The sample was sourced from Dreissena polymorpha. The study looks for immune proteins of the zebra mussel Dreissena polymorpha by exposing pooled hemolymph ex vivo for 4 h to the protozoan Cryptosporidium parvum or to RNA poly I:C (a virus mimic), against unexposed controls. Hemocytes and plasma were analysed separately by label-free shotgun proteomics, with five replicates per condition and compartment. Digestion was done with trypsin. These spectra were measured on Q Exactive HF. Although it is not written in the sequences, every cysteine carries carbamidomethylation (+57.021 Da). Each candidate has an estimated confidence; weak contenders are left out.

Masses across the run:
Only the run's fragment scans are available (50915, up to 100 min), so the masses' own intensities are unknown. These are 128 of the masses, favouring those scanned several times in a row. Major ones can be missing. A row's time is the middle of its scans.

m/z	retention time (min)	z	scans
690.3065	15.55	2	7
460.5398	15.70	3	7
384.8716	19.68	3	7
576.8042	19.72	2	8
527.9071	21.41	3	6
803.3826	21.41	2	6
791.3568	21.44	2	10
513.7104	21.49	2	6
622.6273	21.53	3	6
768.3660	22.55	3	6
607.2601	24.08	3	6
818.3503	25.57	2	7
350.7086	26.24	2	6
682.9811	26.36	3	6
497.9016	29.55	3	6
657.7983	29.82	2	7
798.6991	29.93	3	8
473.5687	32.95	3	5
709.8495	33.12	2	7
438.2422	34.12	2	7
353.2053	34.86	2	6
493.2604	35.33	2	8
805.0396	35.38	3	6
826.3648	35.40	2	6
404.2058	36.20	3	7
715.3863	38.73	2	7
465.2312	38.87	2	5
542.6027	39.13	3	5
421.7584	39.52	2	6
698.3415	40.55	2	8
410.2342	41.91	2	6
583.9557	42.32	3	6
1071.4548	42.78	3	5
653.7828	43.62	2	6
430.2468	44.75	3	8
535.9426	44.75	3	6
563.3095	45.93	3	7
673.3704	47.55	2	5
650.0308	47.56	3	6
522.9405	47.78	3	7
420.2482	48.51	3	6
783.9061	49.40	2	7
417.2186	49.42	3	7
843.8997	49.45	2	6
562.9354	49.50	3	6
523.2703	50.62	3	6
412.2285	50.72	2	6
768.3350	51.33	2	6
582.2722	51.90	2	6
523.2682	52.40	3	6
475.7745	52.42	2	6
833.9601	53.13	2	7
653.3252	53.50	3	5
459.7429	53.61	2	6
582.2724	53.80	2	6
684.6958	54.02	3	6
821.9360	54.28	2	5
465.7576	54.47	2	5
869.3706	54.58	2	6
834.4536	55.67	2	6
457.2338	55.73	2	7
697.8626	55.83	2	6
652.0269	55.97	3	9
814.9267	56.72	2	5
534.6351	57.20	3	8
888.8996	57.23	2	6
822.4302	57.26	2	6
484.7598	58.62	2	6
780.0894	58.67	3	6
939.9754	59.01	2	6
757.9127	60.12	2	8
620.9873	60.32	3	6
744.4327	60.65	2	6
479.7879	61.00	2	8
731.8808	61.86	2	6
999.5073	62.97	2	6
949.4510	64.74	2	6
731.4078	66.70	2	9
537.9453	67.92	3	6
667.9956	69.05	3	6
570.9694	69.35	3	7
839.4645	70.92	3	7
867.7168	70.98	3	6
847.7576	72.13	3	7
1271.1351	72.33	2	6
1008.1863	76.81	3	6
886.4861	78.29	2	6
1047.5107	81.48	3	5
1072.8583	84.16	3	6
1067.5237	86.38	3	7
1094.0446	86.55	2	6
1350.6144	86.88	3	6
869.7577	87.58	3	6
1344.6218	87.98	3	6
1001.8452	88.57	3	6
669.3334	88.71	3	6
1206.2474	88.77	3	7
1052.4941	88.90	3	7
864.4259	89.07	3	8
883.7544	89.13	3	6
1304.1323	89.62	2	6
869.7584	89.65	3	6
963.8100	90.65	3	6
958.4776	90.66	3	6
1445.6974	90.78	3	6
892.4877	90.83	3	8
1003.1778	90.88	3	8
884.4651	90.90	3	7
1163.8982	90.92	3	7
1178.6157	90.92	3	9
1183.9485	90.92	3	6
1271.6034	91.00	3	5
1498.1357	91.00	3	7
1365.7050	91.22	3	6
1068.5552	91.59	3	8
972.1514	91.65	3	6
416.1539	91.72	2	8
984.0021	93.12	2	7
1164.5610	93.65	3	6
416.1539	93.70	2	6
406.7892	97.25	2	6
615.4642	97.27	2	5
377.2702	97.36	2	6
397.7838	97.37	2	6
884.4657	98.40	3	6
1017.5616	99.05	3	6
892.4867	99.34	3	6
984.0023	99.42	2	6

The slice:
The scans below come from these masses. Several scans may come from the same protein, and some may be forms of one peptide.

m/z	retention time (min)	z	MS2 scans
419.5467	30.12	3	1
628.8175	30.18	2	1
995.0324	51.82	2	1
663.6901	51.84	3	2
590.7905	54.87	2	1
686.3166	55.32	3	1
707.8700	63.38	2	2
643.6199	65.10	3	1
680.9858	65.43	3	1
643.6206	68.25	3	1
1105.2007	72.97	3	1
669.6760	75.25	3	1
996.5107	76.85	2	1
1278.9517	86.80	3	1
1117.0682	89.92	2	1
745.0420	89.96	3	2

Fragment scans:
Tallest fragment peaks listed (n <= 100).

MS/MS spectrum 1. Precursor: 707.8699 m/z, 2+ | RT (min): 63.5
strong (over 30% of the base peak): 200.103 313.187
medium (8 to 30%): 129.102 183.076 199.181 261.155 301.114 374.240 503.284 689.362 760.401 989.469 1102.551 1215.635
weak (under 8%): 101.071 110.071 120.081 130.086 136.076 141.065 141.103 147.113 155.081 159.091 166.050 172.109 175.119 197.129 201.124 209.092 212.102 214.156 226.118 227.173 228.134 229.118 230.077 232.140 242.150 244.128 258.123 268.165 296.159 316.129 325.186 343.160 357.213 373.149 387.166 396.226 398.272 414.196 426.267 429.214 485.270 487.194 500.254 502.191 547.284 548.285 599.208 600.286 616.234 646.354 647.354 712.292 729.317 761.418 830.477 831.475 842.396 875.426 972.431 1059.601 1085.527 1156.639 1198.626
Candidate peptides:
  AQLINDAWELNK | 99%
Source protein: Aminopeptidase (DPMN_193970, A0A9D3Y1E4)
Annotated peaks: b2 at 200.103; b3 at 313.187; b2-NH3 at 183.076; y8 at 989.469; y9 at 1102.551; y10 at 1215.635; y2 at 261.155; y1-H2O at 129.102; y4 at 503.284; y3 at 374.240; y6 at 760.401; int(LI-CO) at 199.181; y5 at 689.362; int(NDA) at 301.114; y7 at 875.426; y1 at 147.113; imm W at 159.091; int(WE) at 316.129; int(NDAW) at 487.194; y4-H2O at 485.270; int(AWE) at 387.166; int(LI) at 227.173; int(INDA) at 414.196; int(AW) at 258.123; y1-NH3 at 130.086; b3-NH3 at 296.159; int(ND) at 230.077; a2 at 172.109; int(IND) at 343.160; int(DAWE) at 502.191; y9-NH3 at 1085.527; int(DAW) at 373.149; int(QL-CO) at 214.156; imm Q at 101.071; y7-H2O²⁺ at 429.214; int(IN) at 228.134; y2-NH3 at 244.128; int(QL) at 242.150; int(AWEL) at 500.254; y3-NH3 at 357.213; b4 at 426.267

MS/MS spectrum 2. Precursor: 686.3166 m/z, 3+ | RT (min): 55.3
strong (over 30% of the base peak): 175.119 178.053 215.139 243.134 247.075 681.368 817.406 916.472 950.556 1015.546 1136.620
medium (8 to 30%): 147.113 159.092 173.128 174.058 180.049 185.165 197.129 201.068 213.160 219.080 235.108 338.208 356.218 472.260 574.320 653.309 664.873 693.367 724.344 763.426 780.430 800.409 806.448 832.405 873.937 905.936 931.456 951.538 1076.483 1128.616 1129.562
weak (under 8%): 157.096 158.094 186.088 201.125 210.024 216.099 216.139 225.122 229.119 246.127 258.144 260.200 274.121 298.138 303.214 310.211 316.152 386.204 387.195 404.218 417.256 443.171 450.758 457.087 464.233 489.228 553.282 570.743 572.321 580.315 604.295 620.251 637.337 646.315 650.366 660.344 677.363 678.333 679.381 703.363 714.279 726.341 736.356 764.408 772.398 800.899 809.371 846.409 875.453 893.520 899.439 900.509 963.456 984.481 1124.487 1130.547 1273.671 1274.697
Candidate peptides:
  MDFGGM[Oxidation]EHWGLVTYNRK | 99%
Source protein: Aminopeptidase (DPMN_193970, A0A9D3Y1E4)
Annotated peaks: y9 at 1136.620; y8 at 950.556; b2 at 247.075; y5 at 681.368; y14-CH4SO²⁺ at 800.409; y15-CH4SO²⁺ at 873.937; imm W at 159.092; a2 at 219.080; y6 at 780.430; y14²⁺ at 832.405; y16-CH4SO²⁺ at 931.456; y15²⁺ at 905.936; y1 at 147.113; y16²⁺ at 963.456; y4 at 580.315; y7 at 893.520; y10 at 1273.671; y3 at 417.256; y15³⁺ at 604.295; y10²⁺ at 637.337; y2 at 303.214
Probably mixed in: ELLVVNEGIQEK, charge 2, m/z 685.88; its peaks: b2 at 243.134; b3 at 356.218; y5 at 574.320; y6 at 703.363; y7 at 817.406; y8 at 916.472; y9 at 1015.546

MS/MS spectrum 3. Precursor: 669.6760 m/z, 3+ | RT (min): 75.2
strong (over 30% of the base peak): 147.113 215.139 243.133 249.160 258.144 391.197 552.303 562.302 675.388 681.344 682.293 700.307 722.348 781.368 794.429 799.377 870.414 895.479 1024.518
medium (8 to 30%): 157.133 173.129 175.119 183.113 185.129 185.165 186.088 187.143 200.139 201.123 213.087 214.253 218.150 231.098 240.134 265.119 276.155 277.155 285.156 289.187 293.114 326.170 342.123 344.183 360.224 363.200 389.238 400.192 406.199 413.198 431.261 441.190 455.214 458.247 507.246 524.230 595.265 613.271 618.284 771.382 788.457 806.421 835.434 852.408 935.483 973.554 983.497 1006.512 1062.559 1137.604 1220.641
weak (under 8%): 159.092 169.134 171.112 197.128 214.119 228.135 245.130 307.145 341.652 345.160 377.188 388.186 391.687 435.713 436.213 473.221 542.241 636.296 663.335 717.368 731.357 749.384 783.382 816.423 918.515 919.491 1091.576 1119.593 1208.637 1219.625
Candidate peptides:
  M[Oxidation]GHVTASVALETLEYLEK | 99%
Source protein: Aminopeptidase (DPMN_193970, A0A9D3Y1E4)
Annotated peaks: b9 at 870.414; b7-H2O at 682.293; b7 at 700.307; y7 at 895.479; b8 at 799.377; b8-H2O at 781.368; y4 at 552.303; y5 at 681.344; int(LE) at 243.133; y1 at 147.113; y8 at 1024.518; y2-H2O at 258.144; int(TL) at 215.139; int(YL-CO) at 249.160; y6 at 794.429; y3 at 389.238; y2 at 276.155; int(AL-CO) at 157.133; b4 at 441.190; int(YL) at 277.155; int(TL-CO) at 187.143; int(LET) at 344.183; b6 at 613.271; int(AL) at 185.129; int(LEY) at 406.199; int(LET-H2O) at 326.170; y9 at 1137.604; y8-H2O at 1006.512; b9-CH4SO at 806.421; b3 at 342.123; a8 at 771.382; int(ET-H2O) at 213.087; int(VT) at 201.123; int(EY-CO) at 265.119; b10 at 983.497; int(EY) at 293.114; a4 at 413.198; b9-H2O at 852.408; b6-H2O at 595.265; int(ET) at 231.098; b8²⁺ at 400.192; int(VT-CO) at 173.129; b5-H2O at 524.230; int(TLEY) at 507.246; int(VT-H2O) at 183.113; b7-H2O²⁺ at 341.652; int(TL-H2O) at 197.128; b5 at 542.241; b9²⁺+i at 436.213; y5-H2O at 663.335; b9²⁺ at 435.713; int(LEY-H2O) at 388.186; y9-H2O at 1119.593; int(ETLE) at 473.221; y10 at 1208.637; b6²⁺ at 307.145; int(VA) at 171.112

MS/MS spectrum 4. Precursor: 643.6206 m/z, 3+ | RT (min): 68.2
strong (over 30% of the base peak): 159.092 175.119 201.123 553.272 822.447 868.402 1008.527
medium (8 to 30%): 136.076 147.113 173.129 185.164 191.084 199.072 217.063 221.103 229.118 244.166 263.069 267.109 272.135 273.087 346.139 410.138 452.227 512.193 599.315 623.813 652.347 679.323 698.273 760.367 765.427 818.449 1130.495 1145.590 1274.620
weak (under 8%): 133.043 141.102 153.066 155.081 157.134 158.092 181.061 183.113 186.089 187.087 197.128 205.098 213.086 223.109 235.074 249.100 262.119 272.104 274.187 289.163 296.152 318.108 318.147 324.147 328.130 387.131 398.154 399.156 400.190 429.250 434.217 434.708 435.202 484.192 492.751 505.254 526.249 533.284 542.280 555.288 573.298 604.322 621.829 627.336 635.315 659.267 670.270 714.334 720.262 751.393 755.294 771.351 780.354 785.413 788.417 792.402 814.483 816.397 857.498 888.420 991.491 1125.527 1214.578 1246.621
Compared with scan 2, the neutral mass is about 128.09 Da lighter. Shifted by that mass: that scan's y3 to 289.163 (y2 here), y4 to 452.227 (y3 here), y5 to 553.272 (y4 here), y6 to 652.347 (y5 here), y7 to 765.427 (y6 here).
Candidate peptides:
  M[Oxidation]DFGGMEHWGLVTYNR | 99%
Source protein: Aminopeptidase (DPMN_193970, A0A9D3Y1E4)
Annotated peaks: y7 at 822.447; y8 at 1008.527; imm W at 159.092; y1 at 175.119; int(VT) at 201.123; y4 at 553.272; b2 at 263.069; y5 at 652.347; imm Y at 136.076; b2-CH4SO at 199.072; y9 at 1145.590; y6 at 765.427; y3 at 452.227; y2-NH3 at 272.135; b3-CH4SO at 346.139; y13²⁺ at 760.367; int(EH) at 267.109; b3 at 410.138; y10 at 1274.620; int(VT-CO) at 173.129; y1-NH3 at 158.092; y9²⁺ at 573.298; y3-NH3 at 435.202; int(HW-CO) at 296.152; y3-H2O at 434.217; y8-NH3 at 991.491; int(HW) at 324.147; y2 at 289.163; int(FG) at 205.098; int(EH-H2O) at 249.100; a2 at 235.074; int(FGG) at 262.119; b7-CH4SO at 720.262; y5-NH3 at 635.315; int(VT-H2O) at 183.113

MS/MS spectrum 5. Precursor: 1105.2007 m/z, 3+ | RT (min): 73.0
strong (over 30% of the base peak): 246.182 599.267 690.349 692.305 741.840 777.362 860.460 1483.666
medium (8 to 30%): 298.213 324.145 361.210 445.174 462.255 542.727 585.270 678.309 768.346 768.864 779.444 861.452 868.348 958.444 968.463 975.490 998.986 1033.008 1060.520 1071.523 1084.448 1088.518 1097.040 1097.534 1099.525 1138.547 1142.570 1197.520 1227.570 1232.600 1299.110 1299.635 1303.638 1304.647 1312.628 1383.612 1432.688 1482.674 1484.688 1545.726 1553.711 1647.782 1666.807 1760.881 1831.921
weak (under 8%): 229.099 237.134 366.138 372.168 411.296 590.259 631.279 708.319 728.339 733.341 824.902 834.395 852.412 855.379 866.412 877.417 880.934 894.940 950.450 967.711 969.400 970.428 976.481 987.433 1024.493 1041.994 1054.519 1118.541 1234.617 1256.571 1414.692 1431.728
Candidate peptides:
  HSFSTASHNDLWVALSEQAKEDGLPMTDVK | 99%
Source protein: Aminopeptidase (DPMN_193970, A0A9D3Y1E4)
Annotated peaks: y6 at 690.349; b14²⁺ at 777.362; y2 at 246.182; b13²⁺ at 741.840; y8 at 860.460; b11²⁺ at 599.267; b13+i at 1483.666; b12²⁺ at 692.305; y15 at 1647.782; y11 at 1232.600; b11 at 1197.520; int(PMTD) at 445.174; y12+i at 1304.647; b10²⁺ at 542.727; b12 at 1383.612; parent-NH3³⁺ at 1099.525; y12 at 1303.638; b13 at 1482.674; y9 at 975.490; b24²⁺ at 1312.628; b10 at 1084.448; y4 at 462.255; y17 at 1831.921; b22²⁺ at 1227.570; b14-H2O²⁺ at 768.346; b14 at 1553.711; y3 at 361.210; b15 at 1666.807; y16 at 1760.881; y9-NH3 at 958.444; b20-NH3²⁺ at 1097.040; y13 at 1431.728; y13-NH3 at 1414.692; b3 at 372.168; b9 at 969.400; y16²⁺ at 880.934; b6 at 631.279; b8 at 855.379; int(PM) at 229.099; b15-H2O²⁺ at 824.902; b16²⁺ at 877.417; b11-H2O²⁺ at 590.259; b13-NH3²⁺ at 733.341

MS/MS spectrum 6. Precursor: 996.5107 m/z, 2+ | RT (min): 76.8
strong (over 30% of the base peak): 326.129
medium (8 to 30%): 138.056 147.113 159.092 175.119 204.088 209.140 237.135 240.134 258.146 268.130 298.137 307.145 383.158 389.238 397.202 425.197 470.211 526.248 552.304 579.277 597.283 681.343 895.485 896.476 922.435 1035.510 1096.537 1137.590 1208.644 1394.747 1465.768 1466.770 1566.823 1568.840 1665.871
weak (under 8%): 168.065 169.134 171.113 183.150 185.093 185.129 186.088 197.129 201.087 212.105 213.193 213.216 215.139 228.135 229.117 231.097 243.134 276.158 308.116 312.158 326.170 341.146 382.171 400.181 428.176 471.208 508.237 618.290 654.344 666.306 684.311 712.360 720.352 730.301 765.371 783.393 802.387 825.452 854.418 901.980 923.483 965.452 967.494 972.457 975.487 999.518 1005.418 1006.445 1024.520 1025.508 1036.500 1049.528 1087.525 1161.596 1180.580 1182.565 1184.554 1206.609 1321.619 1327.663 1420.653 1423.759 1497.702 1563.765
Candidate peptides:
  MGHVTASVALETLEYLEK isolated at M+1 | 99%
Source protein: Aminopeptidase (DPMN_193970, A0A9D3Y1E4)
Annotated peaks: b3 at 326.129; y14 at 1566.823; b4 at 425.197; y10 at 1208.644; a4 at 397.202; y12 at 1394.747; y4 at 552.304; b6 at 597.283; int(HV) at 237.135; int(HV-CO) at 209.140; y1 at 147.113; b5 at 526.248; y13+i at 1466.770; y15 at 1665.871; y2-H2O at 258.146; b6-H2O at 579.277; b11 at 1096.537; y13 at 1465.768; y5 at 681.343; y9 at 1137.590; y7 at 895.485; a3 at 298.137; y3 at 389.238; int(LE) at 243.134; b8-H2O at 765.371; y8 at 1024.520; int(TL) at 215.139; b9 at 854.418; b3-H2O at 308.116; b7-H2O at 666.306; int(TL-H2O) at 197.129; b5-H2O at 508.237; y2 at 276.158; b7 at 684.311; int(VA) at 171.113; b10 at 967.494; y16²⁺ at 901.980; b8 at 783.393; b14²⁺ at 720.352; int(AL) at 185.129; int(ET) at 231.097

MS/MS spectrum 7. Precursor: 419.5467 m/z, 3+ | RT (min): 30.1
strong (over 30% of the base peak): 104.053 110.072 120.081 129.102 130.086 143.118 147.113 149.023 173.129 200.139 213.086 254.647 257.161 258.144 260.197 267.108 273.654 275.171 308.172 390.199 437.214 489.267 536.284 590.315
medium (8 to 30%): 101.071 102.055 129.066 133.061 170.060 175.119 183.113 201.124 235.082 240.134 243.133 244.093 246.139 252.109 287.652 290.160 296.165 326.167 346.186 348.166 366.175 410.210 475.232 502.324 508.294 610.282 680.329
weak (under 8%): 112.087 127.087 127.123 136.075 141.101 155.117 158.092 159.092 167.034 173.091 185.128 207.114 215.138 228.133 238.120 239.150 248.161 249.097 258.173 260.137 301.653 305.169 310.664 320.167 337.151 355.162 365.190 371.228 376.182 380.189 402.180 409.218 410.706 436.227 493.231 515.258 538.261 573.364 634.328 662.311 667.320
Candidate peptides:
  GIHEVMTVDQK | 99%
Source protein: Aminopeptidase (DPMN_193970, A0A9D3Y1E4)
Annotated peaks: y2-NH3 at 258.144; y1 at 147.113; y1-H2O at 129.102; imm H at 110.072; b4 at 437.214; imm M at 104.053; y2 at 275.171; y3 at 390.199; y2-H2O at 257.161; a2 at 143.118; y1-NH3 at 130.086; y5 at 590.315; int(TV-CO) at 173.129; b5 at 536.284; b3 at 308.172; int(HE) at 267.108; y4 at 489.267; int(TV) at 201.124; int(TV-H2O) at 183.113; imm Q at 101.071; b3-H2O at 290.160; int(HEV-H2O) at 348.166; imm E at 102.055; int(DQ) at 244.093; int(HEV) at 366.175; y8²⁺ at 475.232; a4 at 409.218; b6 at 667.320; int(HE-H2O) at 249.097
Probably mixed in: LNHAM[Oxidation]TALEIK, charge 3, m/z 419.56; its peaks: b2 at 228.133; y2 at 260.197; b3 at 365.190; b4 at 436.227; y4 at 502.324; y5 at 573.364

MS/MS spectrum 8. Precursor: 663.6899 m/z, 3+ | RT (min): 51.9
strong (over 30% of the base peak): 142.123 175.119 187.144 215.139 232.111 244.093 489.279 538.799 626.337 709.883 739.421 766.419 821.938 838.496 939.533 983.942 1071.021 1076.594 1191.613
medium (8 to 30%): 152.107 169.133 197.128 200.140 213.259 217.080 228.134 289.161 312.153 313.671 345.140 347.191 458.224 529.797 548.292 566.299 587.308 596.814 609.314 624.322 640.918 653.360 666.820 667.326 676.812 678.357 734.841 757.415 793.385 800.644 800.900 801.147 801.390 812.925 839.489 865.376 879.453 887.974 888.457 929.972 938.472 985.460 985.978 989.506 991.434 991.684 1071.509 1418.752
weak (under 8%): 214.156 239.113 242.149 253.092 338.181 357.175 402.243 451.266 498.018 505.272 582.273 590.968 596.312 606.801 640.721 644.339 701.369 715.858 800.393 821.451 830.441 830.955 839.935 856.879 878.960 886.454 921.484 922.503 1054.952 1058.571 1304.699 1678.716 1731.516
Candidate peptides:
  LTDQLNLDHTVIHSINR | 99%
Source protein: Aminopeptidase (DPMN_193970, A0A9D3Y1E4)
Annotated peaks: y5 at 626.337; y6 at 739.421; y8 at 939.533; y4 at 489.279; a2 at 187.144; y7 at 838.496; int(DQ) at 244.093; y9 at 1076.594; y13²⁺ at 766.419; b2 at 215.139; y12²⁺ at 709.883; y9²⁺ at 538.799; y10 at 1191.613; y14-NH3²⁺ at 821.938; y1 at 175.119; y15²⁺ at 887.974; b2-H2O at 197.128; y16²⁺ at 938.472; y9-H2O²⁺ at 529.797; int(TDQ) at 345.140; int(LN) at 228.134; y15-NH3²⁺ at 879.453; b3-H2O at 312.153; y13-H2O²⁺ at 757.415; y2 at 289.161; y5²⁺ at 313.671; int(TD) at 217.080; y12 at 1418.752; y5-NH3 at 609.314; y16-NH3²⁺ at 929.972; int(LN-CO) at 200.140; y10²⁺+i at 596.814; b4 at 458.224; y10-H2O²⁺ at 587.308; y3 at 402.243; int(DH) at 253.092; y12-NH3²⁺ at 701.369; y7-NH3 at 821.451; y11 at 1304.699; y10²⁺ at 596.312; int(QL-CO) at 214.156; y8-NH3 at 922.503; y9-H2O at 1058.571; y11-NH3²⁺ at 644.339; int(QL) at 242.149; int(HT) at 239.113; int(DQL) at 357.175; int(HTV) at 338.181; int(HTVI) at 451.266; y14²⁺ at 830.441; y15-H2O²⁺ at 878.960

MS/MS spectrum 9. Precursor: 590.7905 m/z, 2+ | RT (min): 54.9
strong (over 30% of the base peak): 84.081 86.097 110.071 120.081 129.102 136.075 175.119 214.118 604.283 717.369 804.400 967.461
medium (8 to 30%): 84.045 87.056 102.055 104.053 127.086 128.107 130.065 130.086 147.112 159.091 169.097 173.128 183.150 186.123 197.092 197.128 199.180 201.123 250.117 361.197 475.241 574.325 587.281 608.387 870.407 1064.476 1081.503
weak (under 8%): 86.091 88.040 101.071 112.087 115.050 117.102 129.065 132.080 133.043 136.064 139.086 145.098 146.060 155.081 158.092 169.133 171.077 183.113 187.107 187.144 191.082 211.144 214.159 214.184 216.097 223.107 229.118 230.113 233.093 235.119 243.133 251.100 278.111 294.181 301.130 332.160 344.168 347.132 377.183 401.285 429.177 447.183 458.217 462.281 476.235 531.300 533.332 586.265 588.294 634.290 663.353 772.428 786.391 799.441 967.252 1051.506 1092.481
Candidate peptides:
  VNYSLENWR | 99%
Source protein: Aminopeptidase (DPMN_193970, A0A9D3Y1E4)
Annotated peaks: imm L/I at 86.097; y6 at 804.400; imm Y at 136.075; b2 at 214.118; y7 at 967.461; y4 at 604.283; y1 at 175.119; y5 at 717.369; b2-NH3 at 197.092; imm W at 159.091; y3 at 475.241; int(SL) at 201.123; int(SL-CO) at 173.128; y8 at 1081.503; int(NY-CO) at 250.117; a2 at 186.123; imm E-H2O at 84.045; y8-NH3 at 1064.476; imm E at 102.055; imm N at 87.056; y2 at 361.197; int(SL-H2O) at 183.113; y6-H2O at 786.391; b4-NH3 at 447.183; int(YS) at 251.100; int(YS-CO) at 223.107; y1-NH3 at 158.092; int(YS-H2O) at 233.093; y2-NH3 at 344.168; b3 at 377.183; int(NW) at 301.130; int(NY) at 278.111; imm R-NH3 at 112.087; y3-NH3 at 458.217; int(LE) at 243.133

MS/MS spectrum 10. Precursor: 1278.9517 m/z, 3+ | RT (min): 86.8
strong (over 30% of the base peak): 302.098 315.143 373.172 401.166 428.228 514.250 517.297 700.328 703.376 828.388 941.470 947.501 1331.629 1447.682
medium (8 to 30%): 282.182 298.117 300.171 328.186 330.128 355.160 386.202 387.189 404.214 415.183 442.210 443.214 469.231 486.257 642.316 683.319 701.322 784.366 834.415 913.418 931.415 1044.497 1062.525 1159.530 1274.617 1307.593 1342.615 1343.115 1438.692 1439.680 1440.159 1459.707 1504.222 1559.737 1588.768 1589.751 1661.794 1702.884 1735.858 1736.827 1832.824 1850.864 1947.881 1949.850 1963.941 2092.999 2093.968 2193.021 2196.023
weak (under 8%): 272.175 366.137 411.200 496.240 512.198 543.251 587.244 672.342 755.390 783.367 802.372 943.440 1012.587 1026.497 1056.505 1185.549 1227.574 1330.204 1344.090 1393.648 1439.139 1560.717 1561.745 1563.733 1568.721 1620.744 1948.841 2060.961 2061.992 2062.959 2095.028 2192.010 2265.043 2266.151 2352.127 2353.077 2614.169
Candidate peptides:
  ADDVIWQIPIACTSATELDFEKGPDDIMWLQEK | 99%
Source protein: Aminopeptidase (DPMN_193970, A0A9D3Y1E4)
Annotated peaks: b4 at 401.166; b3 at 302.098; y25²⁺ at 1447.682; y11 at 1331.629; a4 at 373.172; b5 at 514.250; int(WQ) at 315.143; int(IWQ) at 428.228; y5 at 703.376; y4 at 517.297; b7 at 828.388; b6 at 700.328; b8 at 941.470; y7 at 947.501; y8 at 1062.525; y3 at 404.214; y6 at 834.415; a5 at 486.257; int(IW) at 300.171; y16 at 1963.941; y10 at 1274.617; y26²⁺ at 1504.222; int(DDV) at 330.128; y23²⁺+i at 1343.115; int(PIA) at 282.182; y15 at 1850.864; int(DDVI) at 443.214; y3-H2O at 386.202; y3-NH3 at 387.189; y27-NH3²⁺ at 1559.737; y13 at 1588.768; int(DVI) at 328.186; y17 at 2092.999; int(PIAC) at 442.210; y23²⁺ at 1342.615; int(IW-CO) at 272.175; b5-H2O at 496.240

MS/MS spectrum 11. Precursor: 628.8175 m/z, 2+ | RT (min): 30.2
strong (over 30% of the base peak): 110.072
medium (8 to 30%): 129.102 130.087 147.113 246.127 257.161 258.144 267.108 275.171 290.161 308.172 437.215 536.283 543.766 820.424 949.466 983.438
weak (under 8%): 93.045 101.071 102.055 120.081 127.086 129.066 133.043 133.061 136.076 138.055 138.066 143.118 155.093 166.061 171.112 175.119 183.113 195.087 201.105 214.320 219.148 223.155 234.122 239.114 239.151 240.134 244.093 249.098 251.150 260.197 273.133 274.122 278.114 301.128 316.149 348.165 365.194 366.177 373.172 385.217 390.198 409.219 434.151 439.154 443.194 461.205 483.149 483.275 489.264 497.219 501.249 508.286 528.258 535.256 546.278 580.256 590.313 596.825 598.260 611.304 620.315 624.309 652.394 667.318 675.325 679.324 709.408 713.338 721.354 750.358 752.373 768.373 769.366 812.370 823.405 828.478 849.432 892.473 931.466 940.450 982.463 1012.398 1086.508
The same neutral mass as scan 7, in a different charge state and at about the same time. The peaks in common include scan 7's b4, b5, b6, y1, y2, y3, y4 and y5.
Candidate peptides:
  GIHEVMTVDQK | 99%
Source protein: Aminopeptidase (DPMN_193970, A0A9D3Y1E4)
Annotated peaks: imm H at 110.072; y1-H2O at 129.102; y2-NH3 at 258.144; b3 at 308.172; y1 at 147.113; b4 at 437.215; y2 at 275.171; b3-H2O at 290.161; y9²⁺ at 543.766; y2-H2O at 257.161; int(HE) at 267.108; y1-NH3 at 130.087; y8 at 949.466; y7 at 820.424; b5 at 536.283; y6 at 721.354; a2 at 143.118; y3 at 390.198; imm Q at 101.071; int(HE-H2O) at 249.098; b7-H2O at 750.358; int(HEV) at 366.177; b7 at 768.373; y5 at 590.313; b6 at 667.318; int(HEV-H2O) at 348.165; int(HE-CO) at 239.114; a5 at 508.286; int(DQ) at 244.093; y4 at 489.264; a4 at 409.219; int(IH) at 251.150; b9 at 982.463; int(TVD) at 316.149; b2 at 171.112; int(HEVM) at 497.219; y3-NH3 at 373.172; imm E at 102.055; b8-H2O at 849.432; y9-NH3²⁺ at 535.256; int(IH-CO) at 223.155; int(EVMT) at 461.205

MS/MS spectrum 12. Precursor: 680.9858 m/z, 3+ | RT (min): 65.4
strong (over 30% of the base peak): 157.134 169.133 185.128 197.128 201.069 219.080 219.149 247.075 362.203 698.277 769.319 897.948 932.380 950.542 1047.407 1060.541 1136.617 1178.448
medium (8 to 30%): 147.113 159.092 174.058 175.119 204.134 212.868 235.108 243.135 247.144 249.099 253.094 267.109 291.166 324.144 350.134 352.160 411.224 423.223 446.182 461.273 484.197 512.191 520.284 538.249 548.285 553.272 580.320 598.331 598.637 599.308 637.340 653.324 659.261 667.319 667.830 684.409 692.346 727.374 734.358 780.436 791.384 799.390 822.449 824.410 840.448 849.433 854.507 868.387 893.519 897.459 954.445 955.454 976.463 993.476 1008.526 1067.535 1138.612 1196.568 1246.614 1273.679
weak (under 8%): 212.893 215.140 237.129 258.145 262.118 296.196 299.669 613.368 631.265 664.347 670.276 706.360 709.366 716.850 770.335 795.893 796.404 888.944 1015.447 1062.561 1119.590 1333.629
Against scan 2, this peptide measures about 15.99 Da lighter. Recurring here: scan 2's y1, y4, y6, y7, y8, y9, y10 and y10²⁺. Shifted by that mass, divided by the ion's charge: that scan's y14²⁺ to 824.410, y15²⁺ to 897.948, y16²⁺ to 955.454.
Candidate peptides:
  MDFGGMEHWGLVTYNRK | 99%
Source protein: Aminopeptidase (DPMN_193970, A0A9D3Y1E4)
Annotated peaks: b2 at 247.075; y8 at 950.542; y9 at 1136.617; y15²⁺ at 897.948; a2 at 219.080; y16²⁺ at 955.454; imm W at 159.092; y14²⁺ at 824.410; y6 at 780.436; y10 at 1273.679; y4 at 580.320; y1 at 147.113; y10²⁺ at 637.340; y7 at 893.519; b11²⁺ at 631.265; y9-NH3 at 1119.590; int(FGG) at 262.118; y13²⁺ at 795.893; y5-NH3 at 664.347
Probably mixed in: FVPVVDHWGYIEHVASGK, charge 3, m/z 680.68; its peaks: y2 at 204.134; b2 at 247.144; y3 at 291.166; y4 at 362.203; y5 at 461.273; y6 at 598.331; y7 at 727.374; y10 at 1060.541; y11 at 1246.614

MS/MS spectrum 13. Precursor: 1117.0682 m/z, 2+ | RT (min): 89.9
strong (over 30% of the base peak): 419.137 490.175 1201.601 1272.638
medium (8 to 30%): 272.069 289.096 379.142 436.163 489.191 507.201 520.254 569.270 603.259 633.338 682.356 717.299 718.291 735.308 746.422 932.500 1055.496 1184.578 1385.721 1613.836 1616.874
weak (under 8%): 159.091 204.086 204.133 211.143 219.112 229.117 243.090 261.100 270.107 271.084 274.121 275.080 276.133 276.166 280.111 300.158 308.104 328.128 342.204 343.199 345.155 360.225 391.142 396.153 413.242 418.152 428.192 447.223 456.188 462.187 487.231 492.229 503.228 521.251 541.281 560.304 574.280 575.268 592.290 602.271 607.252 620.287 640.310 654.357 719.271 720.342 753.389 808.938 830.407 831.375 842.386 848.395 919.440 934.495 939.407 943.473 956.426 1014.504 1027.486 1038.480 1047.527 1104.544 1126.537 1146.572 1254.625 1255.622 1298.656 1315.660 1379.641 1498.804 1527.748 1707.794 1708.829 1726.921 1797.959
Candidate peptides:
  QCFAIDILAPGDWLLCNVK | 90%
Source protein: Aminopeptidase (DPMN_193970, A0A9D3Y1E4)
Annotated peaks: y10 at 1201.601; b3-NH3 at 419.137; b4-NH3 at 490.175; y11 at 1272.638; y4 at 520.254; y12 at 1385.721; y5 at 633.338; b2 at 289.096; y7 at 932.500; b5-NH3 at 603.259; y14 at 1613.836; b6-H2O at 717.299; int(CFA) at 379.142; b6-NH3 at 718.291; b4 at 507.201; b4-H2O at 489.191; b3 at 436.163; b2-NH3 at 272.069; b6 at 735.308; int(PGDWL) at 569.270; y6 at 746.422; int(PGDWLL) at 682.356; y10-NH3 at 1184.578; y13 at 1498.804; b3-H2O at 418.152; int(FAID) at 447.223; b7 at 848.395; int(PGD) at 270.107; b2-H2O at 271.084; y9 at 1104.544; b5 at 620.287; b9-H2O at 1014.504; int(PGDW) at 456.188; b5-H2O at 602.271; int(AIDI) at 413.242; imm W at 159.091; int(CF) at 308.104; y15 at 1726.921; b7-NH3 at 831.375; int(CFAI) at 492.229; b8-H2O at 943.473; y3 at 360.225; int(IDI) at 342.204; y8 at 1047.527; y11-NH3 at 1255.622; int(LC) at 274.121; int(ID) at 229.117; y4-NH3 at 503.228; a2 at 261.100; y3-NH3 at 343.199; int(FA) at 219.112; int(LCNV) at 487.231; int(CF-CO) at 280.111; y11-H2O at 1254.625; a5 at 592.290; y16 at 1797.959; int(CN) at 275.080

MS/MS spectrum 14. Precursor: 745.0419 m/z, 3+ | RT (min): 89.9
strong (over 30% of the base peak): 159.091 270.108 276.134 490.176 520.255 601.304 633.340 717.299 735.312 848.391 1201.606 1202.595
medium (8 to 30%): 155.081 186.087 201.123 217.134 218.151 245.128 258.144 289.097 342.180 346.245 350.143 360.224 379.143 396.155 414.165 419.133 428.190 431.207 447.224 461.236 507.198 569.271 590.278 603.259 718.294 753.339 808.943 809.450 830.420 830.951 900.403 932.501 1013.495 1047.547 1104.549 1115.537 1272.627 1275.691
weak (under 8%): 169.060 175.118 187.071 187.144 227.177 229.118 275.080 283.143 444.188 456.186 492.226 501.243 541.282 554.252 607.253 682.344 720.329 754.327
The same neutral mass as scan 13, in a different charge state and at about the same time. Shared peaks include that scan's b7, y3, y4, y5, y7, y9, y10 and y11.
Candidate peptides:
  QCFAIDILAPGDWLLCNVK | 99%
Source protein: Aminopeptidase (DPMN_193970, A0A9D3Y1E4)
Annotated peaks: y10 at 1201.606; b6 at 735.312; int(PGD) at 270.108; imm W at 159.091; y5 at 633.340; y4 at 520.255; y10²⁺ at 601.304; b7 at 848.391; b4-NH3 at 490.176; b6-H2O at 717.299; y9 at 1104.549; y7 at 932.501; b3-NH3 at 419.133; int(PGDWL) at 569.271; b6-NH3 at 718.294; y3 at 360.224; b5-NH3 at 603.259; b4 at 507.198; int(PG) at 155.081; b2 at 289.097; y11 at 1272.627; int(ID-CO) at 201.123; int(CFA) at 379.143; int(FAID) at 447.224; int(CN) at 275.080; int(IL) at 227.177; int(CFAI) at 492.226; int(ID) at 229.118; int(PGDW) at 456.186

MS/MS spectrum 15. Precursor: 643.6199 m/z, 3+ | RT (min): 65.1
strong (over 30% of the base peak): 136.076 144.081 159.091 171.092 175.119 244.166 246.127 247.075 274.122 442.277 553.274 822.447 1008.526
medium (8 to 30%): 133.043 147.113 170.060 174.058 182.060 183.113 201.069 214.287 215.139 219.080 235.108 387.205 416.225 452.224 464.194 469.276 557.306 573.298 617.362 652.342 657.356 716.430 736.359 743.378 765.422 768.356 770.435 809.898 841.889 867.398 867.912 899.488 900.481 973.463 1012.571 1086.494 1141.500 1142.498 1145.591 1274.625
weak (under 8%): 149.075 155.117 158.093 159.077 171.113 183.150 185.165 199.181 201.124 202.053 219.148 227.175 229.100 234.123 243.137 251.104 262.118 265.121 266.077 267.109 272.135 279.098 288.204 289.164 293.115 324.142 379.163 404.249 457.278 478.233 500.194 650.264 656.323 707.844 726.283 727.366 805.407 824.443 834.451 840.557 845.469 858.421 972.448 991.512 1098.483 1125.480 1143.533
Same precursor as scan 4, but 3 min earlier. A modification may sit on another residue here, which would move the fragments between the two sites. The peaks in common include scan 4's y4, y5, y6, y7, y8, y9, y9²⁺ and y10.
Candidate peptides:
  MDFGGM[Oxidation]EHWGLVTYNR | 99%
Source protein: Aminopeptidase (DPMN_193970, A0A9D3Y1E4)
Annotated peaks: y7 at 822.447; y8 at 1008.526; y1 at 175.119; imm Y at 136.076; b2 at 247.075; y4 at 553.274; imm W at 159.091; y5 at 652.342; a2 at 219.080; y13-CH4SO²⁺ at 736.359; y9 at 1145.591; y13²⁺ at 768.356; y3 at 452.224; y9²⁺ at 573.298; y10 at 1274.625; y14²⁺ at 841.889; y6 at 765.422; y2 at 289.164; int(FGG) at 262.118; int(TYN) at 379.163; int(VTYN) at 478.233; y2-NH3 at 272.135; y1-NH3 at 158.093

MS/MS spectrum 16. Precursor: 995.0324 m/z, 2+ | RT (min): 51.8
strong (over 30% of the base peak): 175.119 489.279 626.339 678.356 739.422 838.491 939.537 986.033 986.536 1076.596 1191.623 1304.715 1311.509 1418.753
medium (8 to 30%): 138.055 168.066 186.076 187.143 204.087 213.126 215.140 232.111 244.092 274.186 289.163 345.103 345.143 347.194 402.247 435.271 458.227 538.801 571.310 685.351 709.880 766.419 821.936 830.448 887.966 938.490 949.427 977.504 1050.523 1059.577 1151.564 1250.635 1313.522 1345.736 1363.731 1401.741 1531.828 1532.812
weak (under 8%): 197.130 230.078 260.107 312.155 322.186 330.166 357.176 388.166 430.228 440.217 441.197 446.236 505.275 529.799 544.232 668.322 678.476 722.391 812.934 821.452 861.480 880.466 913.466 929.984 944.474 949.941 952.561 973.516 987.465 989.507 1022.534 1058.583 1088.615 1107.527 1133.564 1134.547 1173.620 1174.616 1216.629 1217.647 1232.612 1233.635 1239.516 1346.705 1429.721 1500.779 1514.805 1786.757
Same neutral mass as scan 8, in a different charge state and at about the same time. Recurring here: that scan's y10, y11, y12, y12²⁺, y13²⁺, y14²⁺, y15²⁺ and y16²⁺.
Candidate peptides:
  LTDQLNLDHTVIHSINR | 99%
Source protein: Aminopeptidase (DPMN_193970, A0A9D3Y1E4)
Annotated peaks: y9 at 1076.596; y5 at 626.339; y10 at 1191.623; y6 at 739.422; y8 at 939.537; parent-H2O²⁺+i at 986.536; y4 at 489.279; y12 at 1418.753; y1 at 175.119; y7 at 838.491; y11 at 1304.715; parent-H2O²⁺ at 986.033; b4 at 458.227; y13 at 1531.828; int(TDQ) at 345.143; b2 at 215.140; y14-NH3²⁺ at 821.936; int(DQ) at 244.092; b12 at 1363.731; b10 at 1151.564; y2 at 289.163; y12²⁺ at 709.880; b9 at 1050.523; y14²⁺ at 830.448; y13²⁺ at 766.419; b5 at 571.310; y3 at 402.247; b11 at 1250.635; y9²⁺ at 538.801; y9-NH3 at 1059.577; b6 at 685.351; y16²⁺ at 938.490; y15²⁺ at 887.966; a2 at 187.143; b10-NH3 at 1134.547; b3 at 330.166; b3-H2O at 312.155; b8 at 913.466; y10-H2O+i at 1174.616; y16-NH3²⁺ at 929.984; int(DQL) at 357.176; y13-NH3 at 1514.805; a4 at 430.228; y10-H2O at 1173.620; b12-NH3 at 1346.705; b13 at 1500.779; b6-NH3 at 668.322; y9-H2O at 1058.583; b2-H2O at 197.130; b4-H2O at 440.217; a9 at 1022.534; b10-H2O at 1133.564; y6-NH3 at 722.391; y9-H2O²⁺ at 529.799; b4-NH3 at 441.197

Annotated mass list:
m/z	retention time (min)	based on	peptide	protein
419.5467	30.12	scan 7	GIHEVMTVDQK	Aminopeptidase (A0A9D3Y1E4)
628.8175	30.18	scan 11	GIHEVMTVDQK	Aminopeptidase (A0A9D3Y1E4)
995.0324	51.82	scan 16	LTDQLNLDHTVIHSINR	Aminopeptidase (A0A9D3Y1E4)
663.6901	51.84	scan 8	LTDQLNLDHTVIHSINR	Aminopeptidase (A0A9D3Y1E4)
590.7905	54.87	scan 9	VNYSLENWR	Aminopeptidase (A0A9D3Y1E4)
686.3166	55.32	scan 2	MDFGGM[Oxidation]EHWGLVTYNRK	Aminopeptidase (A0A9D3Y1E4)
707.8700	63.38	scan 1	AQLINDAWELNK	Aminopeptidase (A0A9D3Y1E4)
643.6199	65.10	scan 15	MDFGGM[Oxidation]EHWGLVTYNR	Aminopeptidase (A0A9D3Y1E4)
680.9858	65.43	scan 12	MDFGGMEHWGLVTYNRK	Aminopeptidase (A0A9D3Y1E4)
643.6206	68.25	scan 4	M[Oxidation]DFGGMEHWGLVTYNR	Aminopeptidase (A0A9D3Y1E4)
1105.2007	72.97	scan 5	HSFSTASHNDLWVALSEQAKEDGLPMTDVK	Aminopeptidase (A0A9D3Y1E4)
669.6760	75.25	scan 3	M[Oxidation]GHVTASVALETLEYLEK	Aminopeptidase (A0A9D3Y1E4)
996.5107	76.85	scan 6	MGHVTASVALETLEYLEK isolated at M+1	Aminopeptidase (A0A9D3Y1E4)
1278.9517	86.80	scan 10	ADDVIWQIPIACTSATELDFEKGPDDIMWLQEK	Aminopeptidase (A0A9D3Y1E4)
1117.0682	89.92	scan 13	QCFAIDILAPGDWLLCNVK	Aminopeptidase (A0A9D3Y1E4)
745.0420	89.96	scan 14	QCFAIDILAPGDWLLCNVK	Aminopeptidase (A0A9D3Y1E4)

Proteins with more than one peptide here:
- Scans 1, 2, 3, 4, 5, 6, 7, 8, 9, 10, 11, 12, 13, 14, 15 and 16: 10 peptides of Aminopeptidase (DPMN_193970, A0A9D3Y1E4). These scans cover residues 387-403, 478-488, 543-572, 615-647, 649-667, 674-682 and 684-730 of its 987 residues.